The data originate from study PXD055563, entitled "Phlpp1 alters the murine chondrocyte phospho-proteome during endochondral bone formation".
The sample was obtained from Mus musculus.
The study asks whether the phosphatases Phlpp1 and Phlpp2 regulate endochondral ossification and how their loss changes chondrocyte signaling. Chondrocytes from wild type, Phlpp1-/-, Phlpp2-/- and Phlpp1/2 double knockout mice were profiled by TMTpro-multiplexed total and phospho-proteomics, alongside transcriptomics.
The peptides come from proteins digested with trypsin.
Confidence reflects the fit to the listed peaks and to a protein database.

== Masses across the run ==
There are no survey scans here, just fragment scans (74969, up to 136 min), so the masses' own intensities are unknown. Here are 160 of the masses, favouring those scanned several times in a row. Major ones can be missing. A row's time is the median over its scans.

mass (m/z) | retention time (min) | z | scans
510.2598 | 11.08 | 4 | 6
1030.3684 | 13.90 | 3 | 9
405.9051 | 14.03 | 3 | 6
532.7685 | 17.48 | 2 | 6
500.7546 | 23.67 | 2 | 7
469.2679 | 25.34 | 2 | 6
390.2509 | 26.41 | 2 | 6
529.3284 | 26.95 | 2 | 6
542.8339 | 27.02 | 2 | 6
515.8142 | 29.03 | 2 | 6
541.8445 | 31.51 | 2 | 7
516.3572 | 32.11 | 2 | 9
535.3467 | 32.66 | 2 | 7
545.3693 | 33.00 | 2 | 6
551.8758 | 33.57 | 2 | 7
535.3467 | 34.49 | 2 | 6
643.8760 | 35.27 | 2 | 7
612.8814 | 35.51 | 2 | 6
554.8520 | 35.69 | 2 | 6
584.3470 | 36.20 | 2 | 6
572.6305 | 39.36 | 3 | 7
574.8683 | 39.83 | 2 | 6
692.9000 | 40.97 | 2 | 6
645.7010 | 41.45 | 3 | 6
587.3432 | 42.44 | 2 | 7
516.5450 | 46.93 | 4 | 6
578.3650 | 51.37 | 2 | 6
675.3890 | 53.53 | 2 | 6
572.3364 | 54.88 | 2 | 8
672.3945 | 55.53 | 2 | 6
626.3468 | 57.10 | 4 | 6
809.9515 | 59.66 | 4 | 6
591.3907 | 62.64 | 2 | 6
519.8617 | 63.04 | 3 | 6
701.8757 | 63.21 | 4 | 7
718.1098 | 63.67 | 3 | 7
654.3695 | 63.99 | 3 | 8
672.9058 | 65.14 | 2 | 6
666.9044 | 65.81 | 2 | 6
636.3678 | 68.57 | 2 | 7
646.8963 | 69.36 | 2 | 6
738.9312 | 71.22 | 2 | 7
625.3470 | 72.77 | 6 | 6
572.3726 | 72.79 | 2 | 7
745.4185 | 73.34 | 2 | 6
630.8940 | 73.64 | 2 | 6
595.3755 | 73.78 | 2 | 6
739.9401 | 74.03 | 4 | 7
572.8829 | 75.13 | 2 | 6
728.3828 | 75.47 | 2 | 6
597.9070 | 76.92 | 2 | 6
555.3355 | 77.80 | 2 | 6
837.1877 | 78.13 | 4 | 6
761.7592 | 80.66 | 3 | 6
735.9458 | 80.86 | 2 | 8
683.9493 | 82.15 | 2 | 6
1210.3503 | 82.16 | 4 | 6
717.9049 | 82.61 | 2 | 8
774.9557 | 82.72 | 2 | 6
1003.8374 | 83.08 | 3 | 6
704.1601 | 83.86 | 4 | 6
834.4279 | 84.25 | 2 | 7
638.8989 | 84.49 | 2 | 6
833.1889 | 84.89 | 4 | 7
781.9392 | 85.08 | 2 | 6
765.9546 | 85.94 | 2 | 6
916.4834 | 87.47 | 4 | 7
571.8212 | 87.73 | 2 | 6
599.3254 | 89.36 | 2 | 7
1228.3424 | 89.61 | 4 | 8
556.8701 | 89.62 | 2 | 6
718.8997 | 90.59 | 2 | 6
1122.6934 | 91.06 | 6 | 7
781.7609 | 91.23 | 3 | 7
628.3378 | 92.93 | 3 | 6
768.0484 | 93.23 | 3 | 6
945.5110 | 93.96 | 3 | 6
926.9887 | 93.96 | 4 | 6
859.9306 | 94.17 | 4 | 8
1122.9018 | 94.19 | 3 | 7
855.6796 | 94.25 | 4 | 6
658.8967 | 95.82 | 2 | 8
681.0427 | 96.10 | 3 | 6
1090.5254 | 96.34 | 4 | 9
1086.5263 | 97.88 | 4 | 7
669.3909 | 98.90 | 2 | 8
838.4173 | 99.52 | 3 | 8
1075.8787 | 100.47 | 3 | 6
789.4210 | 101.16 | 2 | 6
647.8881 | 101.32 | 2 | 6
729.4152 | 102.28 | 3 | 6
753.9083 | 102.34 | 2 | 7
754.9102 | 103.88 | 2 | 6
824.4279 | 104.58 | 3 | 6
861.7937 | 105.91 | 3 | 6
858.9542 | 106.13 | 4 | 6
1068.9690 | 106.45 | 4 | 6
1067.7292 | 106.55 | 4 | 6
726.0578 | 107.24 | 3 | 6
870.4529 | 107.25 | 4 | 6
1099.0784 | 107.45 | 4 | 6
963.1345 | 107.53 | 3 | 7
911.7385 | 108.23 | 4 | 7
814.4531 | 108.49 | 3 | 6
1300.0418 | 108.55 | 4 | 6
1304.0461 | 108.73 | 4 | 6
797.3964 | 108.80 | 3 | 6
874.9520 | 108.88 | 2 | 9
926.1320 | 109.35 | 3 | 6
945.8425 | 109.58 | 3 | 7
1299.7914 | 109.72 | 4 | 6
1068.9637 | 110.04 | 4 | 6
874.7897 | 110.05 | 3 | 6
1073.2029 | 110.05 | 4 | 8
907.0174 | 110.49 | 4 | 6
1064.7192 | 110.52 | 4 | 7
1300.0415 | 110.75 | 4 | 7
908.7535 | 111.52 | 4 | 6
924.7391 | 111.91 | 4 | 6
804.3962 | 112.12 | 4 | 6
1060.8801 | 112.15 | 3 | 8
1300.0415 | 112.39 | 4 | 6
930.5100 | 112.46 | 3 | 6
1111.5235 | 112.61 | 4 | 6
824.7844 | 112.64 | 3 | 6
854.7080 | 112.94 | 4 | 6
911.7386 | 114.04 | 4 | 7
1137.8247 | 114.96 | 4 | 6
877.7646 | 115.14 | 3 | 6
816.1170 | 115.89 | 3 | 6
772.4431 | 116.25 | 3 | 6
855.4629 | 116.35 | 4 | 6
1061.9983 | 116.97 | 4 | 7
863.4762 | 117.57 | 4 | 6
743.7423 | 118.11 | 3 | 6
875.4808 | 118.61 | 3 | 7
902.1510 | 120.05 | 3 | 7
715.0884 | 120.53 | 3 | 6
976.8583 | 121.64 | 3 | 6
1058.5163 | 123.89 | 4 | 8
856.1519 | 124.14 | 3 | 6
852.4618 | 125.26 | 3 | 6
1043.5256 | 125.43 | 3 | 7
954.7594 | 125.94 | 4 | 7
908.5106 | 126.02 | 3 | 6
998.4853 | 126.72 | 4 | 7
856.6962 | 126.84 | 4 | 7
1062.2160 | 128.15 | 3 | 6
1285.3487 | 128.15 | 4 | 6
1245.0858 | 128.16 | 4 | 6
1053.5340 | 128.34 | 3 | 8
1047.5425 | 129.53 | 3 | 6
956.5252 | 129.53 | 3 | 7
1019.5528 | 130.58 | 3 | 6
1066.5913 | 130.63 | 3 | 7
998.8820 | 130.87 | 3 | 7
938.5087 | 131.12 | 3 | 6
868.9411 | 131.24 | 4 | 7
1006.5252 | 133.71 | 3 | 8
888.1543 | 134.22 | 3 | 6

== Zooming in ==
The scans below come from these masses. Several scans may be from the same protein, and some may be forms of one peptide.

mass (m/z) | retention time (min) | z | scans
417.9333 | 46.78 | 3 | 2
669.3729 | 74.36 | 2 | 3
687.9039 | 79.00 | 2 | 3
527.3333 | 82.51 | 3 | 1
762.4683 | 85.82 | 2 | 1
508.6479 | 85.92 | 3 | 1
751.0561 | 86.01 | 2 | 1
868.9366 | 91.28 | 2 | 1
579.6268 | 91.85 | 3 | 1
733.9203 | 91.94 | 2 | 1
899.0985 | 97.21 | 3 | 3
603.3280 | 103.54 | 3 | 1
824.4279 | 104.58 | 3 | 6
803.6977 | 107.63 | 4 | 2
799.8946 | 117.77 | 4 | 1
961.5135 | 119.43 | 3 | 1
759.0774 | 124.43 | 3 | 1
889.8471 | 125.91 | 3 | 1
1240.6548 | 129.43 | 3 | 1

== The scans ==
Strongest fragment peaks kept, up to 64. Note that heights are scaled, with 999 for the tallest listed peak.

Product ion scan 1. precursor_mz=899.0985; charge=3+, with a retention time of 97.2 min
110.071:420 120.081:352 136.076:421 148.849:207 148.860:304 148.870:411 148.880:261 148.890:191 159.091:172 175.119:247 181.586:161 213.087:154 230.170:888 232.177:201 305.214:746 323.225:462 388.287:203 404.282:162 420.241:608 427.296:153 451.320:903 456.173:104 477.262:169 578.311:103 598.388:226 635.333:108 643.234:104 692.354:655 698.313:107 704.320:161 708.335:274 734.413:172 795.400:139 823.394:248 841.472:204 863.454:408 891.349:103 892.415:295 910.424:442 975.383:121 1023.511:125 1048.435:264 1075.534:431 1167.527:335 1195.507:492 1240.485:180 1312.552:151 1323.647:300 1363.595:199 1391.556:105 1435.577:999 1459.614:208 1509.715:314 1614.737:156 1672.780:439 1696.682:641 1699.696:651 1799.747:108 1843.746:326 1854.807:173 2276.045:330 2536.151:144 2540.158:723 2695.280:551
Peptide candidates:
#1 (tmtpro)-DGTGGMSIYGETFPDENFK(tmtpro), carrying a sodium ion in place of a proton (+21.982 Da) at an undetermined site: 90%
Source protein: Peptidyl-prolyl cis-trans isomerase C (Ppic, P30412)
Labelled peaks:
y1: 451.320
y2: 598.388
y4: 841.472
y6: 1075.534
y8: 1323.647
y10: 1509.715
y11: 1672.780
y18: 2276.045
b1: 420.241
b2: 477.262
b3: 578.311
b4: 635.333
b5: 692.354
b6: 823.394
b7: 910.424
b8: 1023.511
b15: 1854.807
b7-H2O: 892.415
a6: 795.400
parent: 2695.280
F immonium: 120.081
Y immonium: 136.076
tag ion: 305.214

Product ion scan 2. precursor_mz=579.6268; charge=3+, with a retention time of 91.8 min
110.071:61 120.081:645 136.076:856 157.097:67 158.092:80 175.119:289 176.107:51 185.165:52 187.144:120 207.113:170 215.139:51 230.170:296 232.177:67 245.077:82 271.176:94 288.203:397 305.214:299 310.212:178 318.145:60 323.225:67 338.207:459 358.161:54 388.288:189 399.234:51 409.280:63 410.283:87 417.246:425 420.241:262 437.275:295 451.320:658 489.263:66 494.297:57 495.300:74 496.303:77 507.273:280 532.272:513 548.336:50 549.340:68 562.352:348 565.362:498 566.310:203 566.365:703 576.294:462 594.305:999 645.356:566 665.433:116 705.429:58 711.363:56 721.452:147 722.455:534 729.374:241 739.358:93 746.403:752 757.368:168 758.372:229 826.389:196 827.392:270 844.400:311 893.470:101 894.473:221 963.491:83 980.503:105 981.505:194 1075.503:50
Peptide candidates:
#1 (tmtpro)-DSSYSFTLDELR: 99%
Source protein: Melanotransferrin (Meltf, Q9R0R1)
Labelled peaks:
y1: 175.119
y2: 288.203
y3: 417.246
y4: 532.272
y5: 645.356
y6: 746.403
y7: 893.470
y8: 980.503
b1: 420.241
b2: 507.273
b3: 594.305
b4: 757.368
b5: 844.400
y1-NH3: 158.092
y2-NH3: 271.176
y3-H2O: 399.234
y6-NH3: 729.374
b2-H2O: 489.263
b3-H2O: 576.294
b4-H2O: 739.358
b5-H2O: 826.389
a3: 566.310
int(TL-CO): 187.144
int(TL): 215.139
int(DE): 245.077
int(LDE): 358.161
F immonium: 120.081
Y immonium: 136.076
tag ion: 305.214

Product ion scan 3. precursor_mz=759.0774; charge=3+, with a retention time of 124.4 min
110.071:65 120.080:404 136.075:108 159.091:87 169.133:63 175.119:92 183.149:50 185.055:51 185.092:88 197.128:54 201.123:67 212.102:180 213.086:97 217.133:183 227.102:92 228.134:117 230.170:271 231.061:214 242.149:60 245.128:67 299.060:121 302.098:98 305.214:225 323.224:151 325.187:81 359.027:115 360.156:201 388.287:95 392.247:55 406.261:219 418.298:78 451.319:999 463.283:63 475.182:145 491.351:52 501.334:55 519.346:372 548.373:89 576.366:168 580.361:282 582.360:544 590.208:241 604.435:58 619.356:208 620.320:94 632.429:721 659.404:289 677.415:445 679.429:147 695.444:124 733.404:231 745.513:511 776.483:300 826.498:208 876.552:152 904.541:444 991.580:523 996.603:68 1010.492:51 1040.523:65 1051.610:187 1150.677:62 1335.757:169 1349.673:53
Peptide candidates:
#1 (tmtpro)-TIILMDPFDDDLMK(tmtpro): 99%
Source protein: Long-chain-fatty-acid--CoA ligase 5 (Acsl5, Q8JZR0)
Labelled peaks:
y1: 451.319
y2: 582.360
y3: 695.444
y6: 1040.523
b1: 406.261
b2: 519.346
b3: 632.429
b4: 745.513
b5: 876.552
b6: 991.580
b2-H2O: 501.334
a2: 491.351
a3: 604.435
int(DP-CO): 185.092
int(DP): 213.086
int(PF-CO): 217.133
int(DD): 231.061
int(PF): 245.128
int(LMD): 360.156
int(DPFD): 475.182
int(PFDDD): 590.208
F immonium: 120.080
tag ion: 305.214
Probable second peptide in the scan: (tmtpro)-SALTVQFVQGIFVEK(tmtpro), charge 3, m/z 758.78; its peaks: b2 463.283, b3 576.366, y2 580.361, b4 677.415, y3 679.429, b5 776.483, y4 826.498, b6 904.541, y6 996.603, b7 1051.610, b8 1150.677, b10 1335.757

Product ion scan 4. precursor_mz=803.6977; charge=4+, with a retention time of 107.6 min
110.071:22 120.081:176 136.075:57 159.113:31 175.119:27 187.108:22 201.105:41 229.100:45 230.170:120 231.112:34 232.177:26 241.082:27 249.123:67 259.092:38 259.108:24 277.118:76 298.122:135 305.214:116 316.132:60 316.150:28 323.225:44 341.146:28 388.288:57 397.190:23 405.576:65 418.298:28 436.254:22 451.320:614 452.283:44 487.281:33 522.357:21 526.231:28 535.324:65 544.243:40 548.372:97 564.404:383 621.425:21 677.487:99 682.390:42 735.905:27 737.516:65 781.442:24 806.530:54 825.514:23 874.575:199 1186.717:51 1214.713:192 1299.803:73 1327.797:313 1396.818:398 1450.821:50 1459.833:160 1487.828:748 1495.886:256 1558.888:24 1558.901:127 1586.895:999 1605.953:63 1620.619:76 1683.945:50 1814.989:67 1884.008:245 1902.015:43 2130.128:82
Peptide candidates:
#1 (tmtpro)-K(tmtpro)HPNEIC(cam)VPMSVEFEELLK(tmtpro): 99%
Source protein: Splicing factor 3A subunit 3 (Sf3a3, Q9D554)
Labelled peaks:
y1: 451.320
y2: 564.404
y3: 677.487
y4: 806.530
b1: 737.516
b2: 874.575
b5: 1214.713
b5+++: 405.576
b6: 1327.797
b7: 1487.828
b8: 1586.895
b9: 1683.945
b10: 1814.989
b11: 1902.015
b13: 2130.128
b7-NH3++: 735.905
b11-H2O: 1884.008
a5: 1186.717
a6: 1299.803
a7: 1459.833
a8: 1558.901
int(SV-CO): 159.113
int(SV): 187.108
int(PM-CO): 201.105
int(PM): 229.100
int(EE-H2O): 241.082
int(EF-CO): 249.123
int(EE): 259.092
int(EF-H2O): 259.108
int(EF): 277.118
int(PMS-H2O): 298.122
int(PMS): 316.132
int(SVE): 316.150
int(PNE): 341.146
int(PMSVE): 544.243
H immonium: 110.071
F immonium: 120.081
tag ion: 305.214

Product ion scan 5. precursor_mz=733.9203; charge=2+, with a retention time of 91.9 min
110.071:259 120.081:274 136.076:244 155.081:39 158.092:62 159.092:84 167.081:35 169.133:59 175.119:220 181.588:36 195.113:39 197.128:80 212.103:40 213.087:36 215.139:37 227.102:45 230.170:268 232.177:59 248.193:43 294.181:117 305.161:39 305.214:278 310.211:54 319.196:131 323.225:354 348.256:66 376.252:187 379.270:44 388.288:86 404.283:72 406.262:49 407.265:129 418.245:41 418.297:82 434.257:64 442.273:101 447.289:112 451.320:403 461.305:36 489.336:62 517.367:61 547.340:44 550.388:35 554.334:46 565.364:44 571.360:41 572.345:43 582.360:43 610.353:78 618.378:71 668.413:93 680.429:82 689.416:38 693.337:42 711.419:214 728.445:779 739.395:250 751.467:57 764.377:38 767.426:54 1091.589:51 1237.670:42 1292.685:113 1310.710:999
Peptide candidates:
#1 (tmtpro)-AAYEPPVLFR: 95%
Source protein: Biogenesis of lysosome-related organelles complex 1 subunit 4 (Bloc1s4, Q8VED2)
Labelled peaks:
y1: 175.119
y6: 728.445
y9: 1091.589
b1: 376.252
b2: 447.289
b3: 610.353
b4: 739.395
y1-NH3: 158.092
y2-NH3: 305.161
y3-NH3: 418.245
y6-NH3: 711.419
a1: 348.256
a3: 582.360
int(PPV): 294.181
int(PVL): 310.211
int(PPVL): 407.265
int(PPVLF): 554.334
F immonium: 120.081
Y immonium: 136.076
tag ion: 305.214

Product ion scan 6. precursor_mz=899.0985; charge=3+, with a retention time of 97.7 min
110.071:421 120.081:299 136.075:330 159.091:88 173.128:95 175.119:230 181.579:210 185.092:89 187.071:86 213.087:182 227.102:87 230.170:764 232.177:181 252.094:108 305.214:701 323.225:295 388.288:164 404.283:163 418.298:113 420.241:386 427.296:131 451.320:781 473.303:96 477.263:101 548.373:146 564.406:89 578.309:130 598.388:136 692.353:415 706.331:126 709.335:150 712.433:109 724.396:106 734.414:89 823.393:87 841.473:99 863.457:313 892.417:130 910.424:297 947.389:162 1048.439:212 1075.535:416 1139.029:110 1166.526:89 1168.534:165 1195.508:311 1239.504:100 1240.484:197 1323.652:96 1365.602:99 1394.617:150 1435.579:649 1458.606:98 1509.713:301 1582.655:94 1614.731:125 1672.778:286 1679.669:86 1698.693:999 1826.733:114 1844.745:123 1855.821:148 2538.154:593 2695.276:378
The same precursor as scan 1. A modification may sit on another residue here, which would move the fragments between the two sites. The peaks in common include scan 1's b6, b7, y1, y2, y6, y8, y10 and y11.
Peptide candidates:
#1 (tmtpro)-DGTGGMSIYGETFPDENFK(tmtpro) with a sodium ion in place of a proton (+21.982 Da) (unlocalised): 90%
Source protein: Peptidyl-prolyl cis-trans isomerase C (Ppic, P30412)
Labelled peaks:
y1: 451.320
y2: 598.388
y3: 712.433
y4: 863.457
y6: 1075.535
y8: 1323.652
y10: 1509.713
y11: 1672.778
b1: 420.241
b2: 477.263
b3: 578.309
b5: 692.353
b6: 823.393
b7: 910.424
b7-H2O: 892.417
parent: 2695.276
F immonium: 120.081
Y immonium: 136.075
tag ion: 305.214

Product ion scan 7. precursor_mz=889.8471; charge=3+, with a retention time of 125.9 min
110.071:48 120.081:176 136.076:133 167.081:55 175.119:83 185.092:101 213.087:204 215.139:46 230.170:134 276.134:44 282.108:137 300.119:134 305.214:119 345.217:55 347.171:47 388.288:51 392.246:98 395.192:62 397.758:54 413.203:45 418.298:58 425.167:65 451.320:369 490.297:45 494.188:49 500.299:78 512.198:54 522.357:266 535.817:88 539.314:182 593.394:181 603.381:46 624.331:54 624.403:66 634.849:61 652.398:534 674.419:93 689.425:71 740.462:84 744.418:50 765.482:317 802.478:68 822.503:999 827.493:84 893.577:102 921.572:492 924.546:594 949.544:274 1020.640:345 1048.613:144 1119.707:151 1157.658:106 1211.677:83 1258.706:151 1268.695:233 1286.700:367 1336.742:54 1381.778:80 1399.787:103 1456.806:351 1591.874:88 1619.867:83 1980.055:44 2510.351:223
Peptide candidates:
#1 (tmtpro)-SFLIGVVVPDPDSLPSFAAK(tmtpro): 99%
Source protein: Long-chain-fatty-acid--CoA ligase 5 (Acsl5, Q8JZR0)
Labelled peaks:
y1: 451.320
y2: 522.357
y3: 593.394
y4: 740.462
y5: 827.493
y6: 924.546
y10: 1336.742
b1: 392.246
b2: 539.314
b3: 652.398
b4: 765.482
b5: 822.503
b6: 921.572
b7: 1020.640
b8: 1119.707
a3: 624.403
a6: 893.577
int(PS-H2O): 167.081
int(PS): 185.092
int(PD): 213.087
int(PDS-H2O): 282.108
int(PDS): 300.119
int(PDSL): 413.203
int(PDPD): 425.167
int(PDPDS): 512.198
F immonium: 120.081
tag ion: 305.214
Probable second peptide in the scan: (tmtpro)-LRDPAAAASELGYVFQAITLTR, charge 3, m/z 889.83; its peaks: y1 175.119, y4 490.297, y5 603.381, y6 674.419, b3 689.425, y7 802.478, y8 949.544, y9 1048.613, b9 1157.658, y10 1211.677, y11 1268.695, b10 1286.700, y12 1381.778, b11 1399.787, b12 1456.806, b13 1619.867

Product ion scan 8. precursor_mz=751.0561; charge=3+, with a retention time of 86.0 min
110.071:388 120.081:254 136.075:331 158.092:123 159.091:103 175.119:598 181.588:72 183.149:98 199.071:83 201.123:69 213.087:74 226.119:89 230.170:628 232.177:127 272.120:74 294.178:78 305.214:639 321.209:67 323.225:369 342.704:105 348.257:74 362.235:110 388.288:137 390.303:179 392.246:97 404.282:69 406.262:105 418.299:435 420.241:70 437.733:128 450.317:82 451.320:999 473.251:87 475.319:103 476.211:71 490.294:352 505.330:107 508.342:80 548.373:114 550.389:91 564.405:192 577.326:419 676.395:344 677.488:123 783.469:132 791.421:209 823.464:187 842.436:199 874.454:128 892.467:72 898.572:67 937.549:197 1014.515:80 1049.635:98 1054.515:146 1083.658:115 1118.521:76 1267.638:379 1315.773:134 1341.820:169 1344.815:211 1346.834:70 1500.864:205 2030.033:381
Peptide candidates:
#1 (tmtpro)-LSLWDGRPDSM(ox)APLTDR as its M+1 isotope: 30%
Source protein: Conserved oligomeric Golgi complex subunit 3 (Cog3, Q8CI04), if the peptide is right
Labelled peaks:
y1: 175.119
y10: 1118.521
b1: 418.299
b2: 505.330
y1-NH3: 158.092
y8-CH4SO: 842.436
y10-CH4SO: 1054.515
y12-CH4SO: 1267.638
a1: 390.303
W immonium: 159.091
tag ion: 305.214

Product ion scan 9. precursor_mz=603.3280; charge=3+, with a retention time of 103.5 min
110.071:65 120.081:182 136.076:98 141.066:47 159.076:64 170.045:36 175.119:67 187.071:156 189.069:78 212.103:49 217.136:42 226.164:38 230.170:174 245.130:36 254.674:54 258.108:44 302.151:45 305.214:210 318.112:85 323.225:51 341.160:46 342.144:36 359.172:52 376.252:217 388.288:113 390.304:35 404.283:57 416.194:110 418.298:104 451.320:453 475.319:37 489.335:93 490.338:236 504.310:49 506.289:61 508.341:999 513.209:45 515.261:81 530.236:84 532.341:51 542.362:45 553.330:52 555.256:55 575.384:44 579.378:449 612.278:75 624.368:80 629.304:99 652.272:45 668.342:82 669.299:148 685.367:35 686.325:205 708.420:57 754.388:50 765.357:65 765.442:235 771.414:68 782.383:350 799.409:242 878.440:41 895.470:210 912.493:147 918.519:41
Peptide candidates:
#1 NPFGNVGLLMGEAGK(tmtpro): 99%
Source protein: Very long-chain specific acyl-CoA dehydrogenase, mitochondrial (Acadvl, P50544)
Labelled peaks:
y1: 451.320
y1++: 226.164
y2: 508.341
y2++: 254.674
y3: 579.378
y4: 708.420
y5: 765.442
b2: 212.103
b3: 359.172
b4: 416.194
b5: 530.236
b6: 629.304
b7: 686.325
b8: 799.409
b9: 912.493
b3-H2O: 341.160
b3-NH3: 342.144
b5-NH3: 513.209
b6-NH3: 612.278
b7-NH3: 669.299
b8-NH3: 782.383
b9-NH3: 895.470
a8: 771.414
int(GE-CO): 159.076
int(GE): 187.071
int(MG): 189.069
int(PF): 245.130
int(GEA): 258.108
int(PFG): 302.151
int(MGE): 318.112
int(PFGNV): 515.261
F immonium: 120.081
tag ion: 305.214

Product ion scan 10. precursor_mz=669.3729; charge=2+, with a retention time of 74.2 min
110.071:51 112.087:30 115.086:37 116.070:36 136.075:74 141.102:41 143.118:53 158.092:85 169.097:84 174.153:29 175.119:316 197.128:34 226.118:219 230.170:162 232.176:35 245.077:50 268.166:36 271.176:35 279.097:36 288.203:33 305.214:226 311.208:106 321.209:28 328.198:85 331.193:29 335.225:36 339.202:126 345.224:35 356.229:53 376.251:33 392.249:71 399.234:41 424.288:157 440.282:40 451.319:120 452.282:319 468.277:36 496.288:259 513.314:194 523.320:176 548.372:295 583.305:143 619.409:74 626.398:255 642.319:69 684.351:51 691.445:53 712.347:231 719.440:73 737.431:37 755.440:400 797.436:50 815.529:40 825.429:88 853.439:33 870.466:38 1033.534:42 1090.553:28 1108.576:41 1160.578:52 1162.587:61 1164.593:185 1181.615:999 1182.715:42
Peptide candidates:
#1 (tmtpro)-YDEIPAGLR: 99%
Source protein: Elongation factor G, mitochondrial (Gfm1, Q8K0D5)
Labelled peaks:
y1: 175.119
y2: 288.203
y3: 345.224
y5: 513.314
y6: 626.398
y7: 755.440
y8: 870.466
b1: 468.277
b2: 583.305
b3: 712.347
b4: 825.429
y1-NH3: 158.092
y2-NH3: 271.176
y3-NH3: 328.198
y4-NH3: 399.234
y5-NH3: 496.288
y7-H2O: 737.431
y8-NH3: 853.439
a1: 440.282
a3: 684.351
a4: 797.436
int(PAG): 226.118
int(IPAG): 339.202
R-NH3 immonium: 112.087
Y immonium: 136.075
tag ion: 305.214

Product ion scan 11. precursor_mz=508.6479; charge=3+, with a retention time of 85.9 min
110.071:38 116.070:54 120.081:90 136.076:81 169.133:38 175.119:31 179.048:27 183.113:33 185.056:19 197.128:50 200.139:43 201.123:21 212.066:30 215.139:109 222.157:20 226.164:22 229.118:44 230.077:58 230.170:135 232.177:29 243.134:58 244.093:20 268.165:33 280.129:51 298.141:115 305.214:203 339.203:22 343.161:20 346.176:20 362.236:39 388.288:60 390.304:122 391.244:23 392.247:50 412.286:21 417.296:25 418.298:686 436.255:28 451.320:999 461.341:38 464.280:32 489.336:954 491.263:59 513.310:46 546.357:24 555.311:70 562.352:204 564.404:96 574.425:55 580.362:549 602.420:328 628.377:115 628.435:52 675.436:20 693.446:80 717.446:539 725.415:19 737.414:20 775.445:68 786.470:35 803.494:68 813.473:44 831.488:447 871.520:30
Peptide candidates:
#1 (tmtpro)-LAIDNLEK(tmtpro): 99%
Source protein: Vesicle transport protein SEC20 (Bnip1, Q6QD59)
Labelled peaks:
y1: 451.320
y1++: 226.164
y2: 580.362
y3: 693.446
b1: 418.298
b2: 489.336
b3: 602.420
b4: 717.446
b5: 831.488
y2-H2O: 562.352
y3-H2O: 675.436
b5-H2O: 813.473
a1: 390.304
a2: 461.341
a3: 574.425
a5: 803.494
int(ID-CO): 201.123
int(LE-CO): 215.139
int(ID): 229.118
int(DN): 230.077
int(LE): 243.134
int(IDN): 343.161
tag ion: 305.214

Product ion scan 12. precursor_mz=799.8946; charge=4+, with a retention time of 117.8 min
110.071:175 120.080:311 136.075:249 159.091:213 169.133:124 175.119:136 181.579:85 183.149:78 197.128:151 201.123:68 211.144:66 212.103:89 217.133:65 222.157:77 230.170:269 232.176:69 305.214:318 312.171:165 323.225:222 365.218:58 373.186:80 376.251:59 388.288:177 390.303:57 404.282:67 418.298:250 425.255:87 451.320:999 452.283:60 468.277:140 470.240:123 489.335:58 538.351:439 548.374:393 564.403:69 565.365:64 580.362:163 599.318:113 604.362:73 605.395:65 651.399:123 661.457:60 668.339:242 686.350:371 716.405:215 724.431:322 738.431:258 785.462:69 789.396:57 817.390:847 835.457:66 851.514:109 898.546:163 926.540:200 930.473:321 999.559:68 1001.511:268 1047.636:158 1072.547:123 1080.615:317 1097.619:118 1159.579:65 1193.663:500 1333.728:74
Peptide candidates:
#1 (tmtpro)-YMSMLAASGPTWDQC(cam)PPFQWSK(tmtpro): 99%
Source protein: Putative phospholipase B-like 2 (Plbd2, Q3TCN2)
Labelled peaks:
y1: 451.320
y2: 538.351
y3: 724.431
y5: 999.559
y7: 1193.663
b1: 468.277
b2: 599.318
b3: 686.350
b4: 817.390
b5: 930.473
b6: 1001.511
b7: 1072.547
b8: 1159.579
y4-NH3: 835.457
b3-H2O: 668.339
a4: 789.396
int(PFQ): 373.186
int(PPFQ): 470.240
F immonium: 120.080
Y immonium: 136.075
W immonium: 159.091
tag ion: 305.214

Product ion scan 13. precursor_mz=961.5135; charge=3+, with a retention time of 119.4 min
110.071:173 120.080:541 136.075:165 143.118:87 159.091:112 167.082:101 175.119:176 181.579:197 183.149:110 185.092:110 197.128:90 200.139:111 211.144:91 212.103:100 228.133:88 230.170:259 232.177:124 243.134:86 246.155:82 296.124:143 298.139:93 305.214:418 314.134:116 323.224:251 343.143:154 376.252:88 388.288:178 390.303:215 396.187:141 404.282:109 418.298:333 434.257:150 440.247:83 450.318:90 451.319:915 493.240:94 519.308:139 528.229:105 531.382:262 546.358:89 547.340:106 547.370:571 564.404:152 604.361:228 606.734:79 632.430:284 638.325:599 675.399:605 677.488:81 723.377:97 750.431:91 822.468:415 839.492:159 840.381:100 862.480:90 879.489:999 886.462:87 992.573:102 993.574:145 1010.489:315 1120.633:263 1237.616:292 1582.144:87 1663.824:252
Peptide candidates:
#1 (tmtpro)-ELGAFGLQVPSELGGLGLSN(deam)TQYAR: 98%
Source protein: Very long-chain specific acyl-CoA dehydrogenase, mitochondrial (Acadvl, P50544)
Labelled peaks:
y1: 175.119
y2: 246.155
y5: 638.325
y7: 840.381
y9: 1010.489
y12: 1237.616
y16: 1663.824
b1: 434.257
b2: 547.340
b3: 604.361
b4: 675.399
b5: 822.468
b6: 879.489
b7: 992.573
b8: 1120.633
int(PS-H2O): 167.082
int(PS): 185.092
int(VP): 197.128
int(QV-CO): 200.139
int(QV): 228.133
int(EL): 243.134
int(PSE-H2O): 296.124
int(PSE): 314.134
F immonium: 120.080
Y immonium: 136.075
tag ion: 305.214

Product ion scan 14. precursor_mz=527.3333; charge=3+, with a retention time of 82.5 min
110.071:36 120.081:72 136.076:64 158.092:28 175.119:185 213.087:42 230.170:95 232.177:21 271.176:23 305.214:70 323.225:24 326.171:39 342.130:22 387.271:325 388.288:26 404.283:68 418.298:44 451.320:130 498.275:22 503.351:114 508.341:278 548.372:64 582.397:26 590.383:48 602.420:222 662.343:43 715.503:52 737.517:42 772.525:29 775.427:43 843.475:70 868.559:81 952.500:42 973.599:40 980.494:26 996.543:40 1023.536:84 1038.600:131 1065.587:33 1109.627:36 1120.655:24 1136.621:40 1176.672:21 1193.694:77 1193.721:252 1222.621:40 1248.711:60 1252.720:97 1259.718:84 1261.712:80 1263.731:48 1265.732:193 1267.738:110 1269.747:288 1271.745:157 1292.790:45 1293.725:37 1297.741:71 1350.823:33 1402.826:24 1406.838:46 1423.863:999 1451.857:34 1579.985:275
Peptide candidates:
#1 (tmtpro)-K(tmtpro)MPLDVLR: 98%
Source protein: Ras-related protein Rab-12 (Rab12, P35283)
Labelled peaks:
y1: 175.119
y3: 387.271
y7: 843.475
b1: 737.517
b2: 868.559
b5: 1193.721
b6: 1292.790
y1-NH3: 158.092
y2-NH3: 271.176
parent: 1579.985
tag ion: 305.214

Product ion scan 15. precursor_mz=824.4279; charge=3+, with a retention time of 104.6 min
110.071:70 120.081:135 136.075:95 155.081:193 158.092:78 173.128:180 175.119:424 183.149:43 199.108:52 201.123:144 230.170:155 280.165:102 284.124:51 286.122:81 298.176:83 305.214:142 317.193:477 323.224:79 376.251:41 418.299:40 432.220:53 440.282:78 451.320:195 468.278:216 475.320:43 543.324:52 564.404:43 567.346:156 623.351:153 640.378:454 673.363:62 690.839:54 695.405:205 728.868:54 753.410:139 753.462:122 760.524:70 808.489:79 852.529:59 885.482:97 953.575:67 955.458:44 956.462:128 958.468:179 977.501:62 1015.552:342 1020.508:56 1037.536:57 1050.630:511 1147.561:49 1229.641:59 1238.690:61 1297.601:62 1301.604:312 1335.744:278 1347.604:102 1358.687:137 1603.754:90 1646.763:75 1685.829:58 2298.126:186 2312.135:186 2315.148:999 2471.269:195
Peptide candidates:
#1 (tmtpro)-YVQLPADEVDTQLLQDAAR plus a sodium ion in place of a proton (+21.982 Da), site not determined: 90%
Source protein: U6 snRNA-associated Sm-like protein LSm2 (Lsm2, O35900)
Labelled peaks:
y1: 175.119
y3: 317.193
y4: 432.220
y6: 673.363
y9: 1015.552
y11: 1229.641
y12: 1358.687
b1: 468.278
b2: 567.346
b3: 695.405
b4: 808.489
b12: 1685.829
y1-NH3: 158.092
y15-NH3: 1646.763
a1: 440.282
parent: 2471.269
Y immonium: 136.075
tag ion: 305.214

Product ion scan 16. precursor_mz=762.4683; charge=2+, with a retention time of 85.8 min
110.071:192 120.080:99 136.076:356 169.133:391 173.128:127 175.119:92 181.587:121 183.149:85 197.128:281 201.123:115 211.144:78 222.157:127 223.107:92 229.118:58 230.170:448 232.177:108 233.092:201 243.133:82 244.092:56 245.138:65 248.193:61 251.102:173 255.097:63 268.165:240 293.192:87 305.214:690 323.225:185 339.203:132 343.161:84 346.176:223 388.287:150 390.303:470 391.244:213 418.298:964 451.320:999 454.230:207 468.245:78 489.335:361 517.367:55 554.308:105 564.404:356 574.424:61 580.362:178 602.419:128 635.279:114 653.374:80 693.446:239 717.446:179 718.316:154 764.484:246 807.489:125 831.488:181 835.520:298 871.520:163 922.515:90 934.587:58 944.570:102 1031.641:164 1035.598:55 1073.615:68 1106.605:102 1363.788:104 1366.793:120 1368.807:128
Same neutral mass as scan 11, in a different charge state and at about the same time. Recurring here: scan 11's b1, b2, b3, b4, b5, y1, y2 and y3.
Peptide candidates:
#1 (tmtpro)-LAIDNLEK(tmtpro): 99%
Source protein: Vesicle transport protein SEC20 (Bnip1, Q6QD59)
Labelled peaks:
y1: 451.320
y2: 580.362
y3: 693.446
y4: 807.489
y5: 922.515
y6: 1035.598
b1: 418.298
b2: 489.335
b3: 602.419
b4: 717.446
b5: 831.488
b6: 944.570
b7: 1073.615
a1: 390.303
a3: 574.424
int(IDN): 343.161
tag ion: 305.214

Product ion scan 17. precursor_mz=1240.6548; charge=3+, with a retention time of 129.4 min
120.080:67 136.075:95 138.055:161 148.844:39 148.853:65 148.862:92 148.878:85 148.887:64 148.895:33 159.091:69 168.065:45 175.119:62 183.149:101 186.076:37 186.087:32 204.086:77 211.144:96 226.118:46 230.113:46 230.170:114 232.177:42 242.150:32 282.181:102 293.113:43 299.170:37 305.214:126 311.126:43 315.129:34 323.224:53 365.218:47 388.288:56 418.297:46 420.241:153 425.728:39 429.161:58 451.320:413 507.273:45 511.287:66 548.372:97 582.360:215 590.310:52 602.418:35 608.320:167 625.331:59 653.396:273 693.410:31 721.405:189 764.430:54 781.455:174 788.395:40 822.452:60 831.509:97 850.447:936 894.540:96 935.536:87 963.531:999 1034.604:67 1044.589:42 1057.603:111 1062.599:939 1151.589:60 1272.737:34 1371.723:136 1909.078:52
Peptide candidates:
#1 (tmtpro)-DSTLELVPIATQNYEAWLGQEYLQAMK(tmtpro): 99%
Source protein: Melanotransferrin (Meltf, Q9R0R1)
Labelled peaks:
y1: 451.320
y2: 582.360
y3: 653.396
y4: 781.455
y5: 894.540
y6: 1057.603
y9: 1371.723
b1: 420.241
b2: 507.273
b3: 608.320
b4: 721.405
b5: 850.447
b6: 963.531
b7: 1062.599
b9: 1272.737
y4-NH3: 764.430
b3-H2O: 590.310
b7-H2O: 1044.589
a4: 693.410
a5: 822.452
a6: 935.536
a7: 1034.604
int(PI-CO): 183.149
int(GQ): 186.087
int(PI): 211.144
int(TQ): 230.113
int(LQ): 242.150
int(PIA): 282.181
int(YE): 293.113
int(LGQ): 299.170
int(GQE): 315.129
int(PIATQ): 511.287
int(PIATQN): 625.331
Y immonium: 136.075
W immonium: 159.091
tag ion: 305.214

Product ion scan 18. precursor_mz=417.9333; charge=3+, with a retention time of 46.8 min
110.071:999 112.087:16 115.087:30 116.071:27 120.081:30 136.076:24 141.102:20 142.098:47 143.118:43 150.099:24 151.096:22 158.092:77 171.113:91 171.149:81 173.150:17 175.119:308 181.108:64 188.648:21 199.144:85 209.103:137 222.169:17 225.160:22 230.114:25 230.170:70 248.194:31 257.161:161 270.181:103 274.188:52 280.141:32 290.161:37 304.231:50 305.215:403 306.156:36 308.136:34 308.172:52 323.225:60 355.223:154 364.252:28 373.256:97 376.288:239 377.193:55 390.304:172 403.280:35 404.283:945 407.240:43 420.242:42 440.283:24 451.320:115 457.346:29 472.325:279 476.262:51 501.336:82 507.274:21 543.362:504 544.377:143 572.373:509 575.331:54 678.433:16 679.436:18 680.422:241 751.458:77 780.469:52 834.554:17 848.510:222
Peptide candidates:
#1 (tmtpro)-VPAHAVVVR: 99%
Source protein: Melanotransferrin (Meltf, Q9R0R1)
Labelled peaks:
y1: 175.119
y2: 274.188
y3: 373.256
y4: 472.325
y5: 543.362
y6: 680.422
y7: 751.458
y8: 848.510
b1: 404.283
b2: 501.336
b3: 572.373
b4++: 355.223
b5: 780.469
y1-NH3: 158.092
y2-NH3: 257.161
a1: 376.288
a3: 544.377
int(AV-CO): 143.118
int(AV): 171.113
int(VV-CO): 171.149
int(AH-CO): 181.108
int(VV): 199.144
int(AH): 209.103
int(AVV): 270.181
int(AHA): 280.141
int(PAH): 306.156
int(HAV): 308.172
int(PAHA): 377.193
int(HAVV): 407.240
int(PAHAV): 476.262
int(PAHAVV): 575.331
H immonium: 110.071
R-NH3 immonium: 112.087
tag ion: 305.215

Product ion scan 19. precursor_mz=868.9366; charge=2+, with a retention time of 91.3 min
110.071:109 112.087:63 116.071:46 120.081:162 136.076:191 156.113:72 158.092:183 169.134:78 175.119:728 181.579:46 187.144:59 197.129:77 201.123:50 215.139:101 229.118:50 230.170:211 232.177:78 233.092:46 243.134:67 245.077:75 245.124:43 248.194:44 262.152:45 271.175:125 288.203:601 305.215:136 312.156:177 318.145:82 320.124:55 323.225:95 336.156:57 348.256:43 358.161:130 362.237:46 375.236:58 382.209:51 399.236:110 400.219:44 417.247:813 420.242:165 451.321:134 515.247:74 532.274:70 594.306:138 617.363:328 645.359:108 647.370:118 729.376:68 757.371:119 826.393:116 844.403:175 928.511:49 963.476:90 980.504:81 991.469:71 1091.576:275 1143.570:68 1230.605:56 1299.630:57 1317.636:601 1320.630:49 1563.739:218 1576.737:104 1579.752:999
The same neutral mass as scan 2, at another charge. The peaks in common include that scan's b4, b5, y1, y2, y3, y4, y5 and y8.
Peptide candidates:
#1 (tmtpro)-DSSYSFTLDELR: 99%
Source protein: Melanotransferrin (Meltf, Q9R0R1)
Labelled peaks:
y1: 175.119
y2: 288.203
y3: 417.247
y4: 532.274
y5: 645.359
y8: 980.504
y9: 1143.570
y10: 1230.605
y11: 1317.636
b1: 420.242
b3: 594.306
b4: 757.371
b5: 844.403
b6: 991.469
b9: 1320.630
y1-NH3: 158.092
y2-NH3: 271.175
y3-H2O: 399.236
y3-NH3: 400.219
y4-NH3: 515.247
y6-NH3: 729.376
y8-NH3: 963.476
y11-H2O: 1299.630
b5-H2O: 826.393
int(TL-CO): 187.144
int(TL-H2O): 197.129
int(LD-CO): 201.123
int(TL): 215.139
int(LD): 229.118
int(EL): 243.134
int(DE): 245.077
int(SFT-H2O): 318.145
int(SFT): 336.156
int(LDE): 358.161
R-NH3 immonium: 112.087
F immonium: 120.081
Y immonium: 136.076
tag ion: 305.215
Probable second peptide in the scan: (tmtpro)-NIDYPVDLEISR, charge 2, m/z 869.47; its peaks: y2 262.152, y3 375.236, y5 617.363, b3 647.370, y8 928.511, y9 1091.576

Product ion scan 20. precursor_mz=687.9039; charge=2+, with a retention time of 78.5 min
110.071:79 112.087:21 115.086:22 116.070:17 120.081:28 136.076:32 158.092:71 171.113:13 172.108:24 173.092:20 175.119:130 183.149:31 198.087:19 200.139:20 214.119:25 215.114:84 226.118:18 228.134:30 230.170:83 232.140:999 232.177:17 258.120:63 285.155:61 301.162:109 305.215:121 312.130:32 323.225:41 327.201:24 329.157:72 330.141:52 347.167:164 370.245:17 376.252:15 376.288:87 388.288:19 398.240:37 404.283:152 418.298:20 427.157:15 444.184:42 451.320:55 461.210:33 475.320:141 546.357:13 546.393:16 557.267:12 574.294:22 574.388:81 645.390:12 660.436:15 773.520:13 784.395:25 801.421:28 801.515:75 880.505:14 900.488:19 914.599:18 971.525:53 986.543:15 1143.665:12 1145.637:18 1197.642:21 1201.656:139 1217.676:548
Peptide candidates:
#1 (tmtpro)-VAVNILNN(deam)GR: 99%
Source protein: Very long-chain specific acyl-CoA dehydrogenase, mitochondrial (Acadvl, P50544)
Labelled peaks:
y1: 175.119
y2: 232.140
y3: 347.167
y4: 461.210
y5: 574.294
y7: 801.421
y8: 900.488
y9: 971.525
b1: 404.283
b2: 475.320
b3: 574.388
b5: 801.515
b6: 914.599
b8: 1143.665
y1-NH3: 158.092
y2-NH3: 215.114
y3-H2O: 329.157
y3-NH3: 330.141
y4-NH3: 444.184
y5-NH3: 557.267
y7-NH3: 784.395
a1: 376.288
a3: 546.393
a5: 773.520
int(AV): 171.113
int(NI-CO): 200.139
int(VN): 214.119
int(NI): 228.134
int(AVN): 285.155
int(VNI): 327.201
int(AVNI): 398.240
R-NH3 immonium: 112.087
tag ion: 305.215

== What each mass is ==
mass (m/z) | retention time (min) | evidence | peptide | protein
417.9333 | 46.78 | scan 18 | (tmtpro)-VPAHAVVVR | Meltf
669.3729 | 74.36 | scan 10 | (tmtpro)-YDEIPAGLR | Gfm1
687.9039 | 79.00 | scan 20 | (tmtpro)-VAVNILNN(deam)GR | Acadvl
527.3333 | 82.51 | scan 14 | (tmtpro)-K(tmtpro)MPLDVLR | Rab12
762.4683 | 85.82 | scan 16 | (tmtpro)-LAIDNLEK(tmtpro) | Bnip1
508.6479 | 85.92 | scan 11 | (tmtpro)-LAIDNLEK(tmtpro) | Bnip1
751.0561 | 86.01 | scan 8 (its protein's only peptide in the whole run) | (tmtpro)-LSLWDGRPDSM(ox)APLTDR as its M+1 isotope (only a guess) | Cog3, if the peptide is right (rests on one peptide)
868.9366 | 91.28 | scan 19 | (tmtpro)-DSSYSFTLDELR | Meltf
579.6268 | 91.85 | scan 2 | (tmtpro)-DSSYSFTLDELR | Meltf
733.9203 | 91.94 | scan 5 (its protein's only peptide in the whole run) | (tmtpro)-AAYEPPVLFR | Bloc1s4 (rests on one peptide)
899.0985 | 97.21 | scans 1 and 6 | (tmtpro)-DGTGGMSIYGETFPDENFK(tmtpro) with a sodium ion in place of a proton (+21.982 Da); the site is not settled | Ppic
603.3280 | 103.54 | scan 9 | NPFGNVGLLMGEAGK(tmtpro) | Acadvl
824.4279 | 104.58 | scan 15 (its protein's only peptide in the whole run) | (tmtpro)-YVQLPADEVDTQLLQDAAR and a sodium ion in place of a proton (+21.982 Da), position not fixed by the fragments | Lsm2 (rests on one peptide)
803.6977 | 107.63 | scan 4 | (tmtpro)-K(tmtpro)HPNEIC(cam)VPMSVEFEELLK(tmtpro) | Sf3a3
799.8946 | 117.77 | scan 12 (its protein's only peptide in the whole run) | (tmtpro)-YMSMLAASGPTWDQC(cam)PPFQWSK(tmtpro) | Plbd2 (rests on one peptide)
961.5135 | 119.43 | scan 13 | (tmtpro)-ELGAFGLQVPSELGGLGLSN(deam)TQYAR | Acadvl
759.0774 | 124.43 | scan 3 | (tmtpro)-TIILMDPFDDDLMK(tmtpro) | Acsl5
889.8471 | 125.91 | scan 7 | (tmtpro)-SFLIGVVVPDPDSLPSFAAK(tmtpro) | Acsl5
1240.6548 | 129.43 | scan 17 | (tmtpro)-DSTLELVPIATQNYEAWLGQEYLQAMK(tmtpro) | Meltf

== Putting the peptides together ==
- Scans 2, 17, 18 and 19: 3 peptides of Melanotransferrin (Meltf, Q9R0R1). These scans cover residues 276-284, 327-353 and 460-471 of its 738 residues.
- Scans 3 and 7: 2 peptides of Long-chain-fatty-acid--CoA ligase 5 (Acsl5, Q8JZR0). These scans cover residues 208-221 and 580-599 of its 683 residues.
- Scans 9, 13 and 20: 3 peptides of Very long-chain specific acyl-CoA dehydrogenase, mitochondrial (Acadvl, P50544). These scans cover residues 139-163, 333-342 and 494-508 of its 656 residues.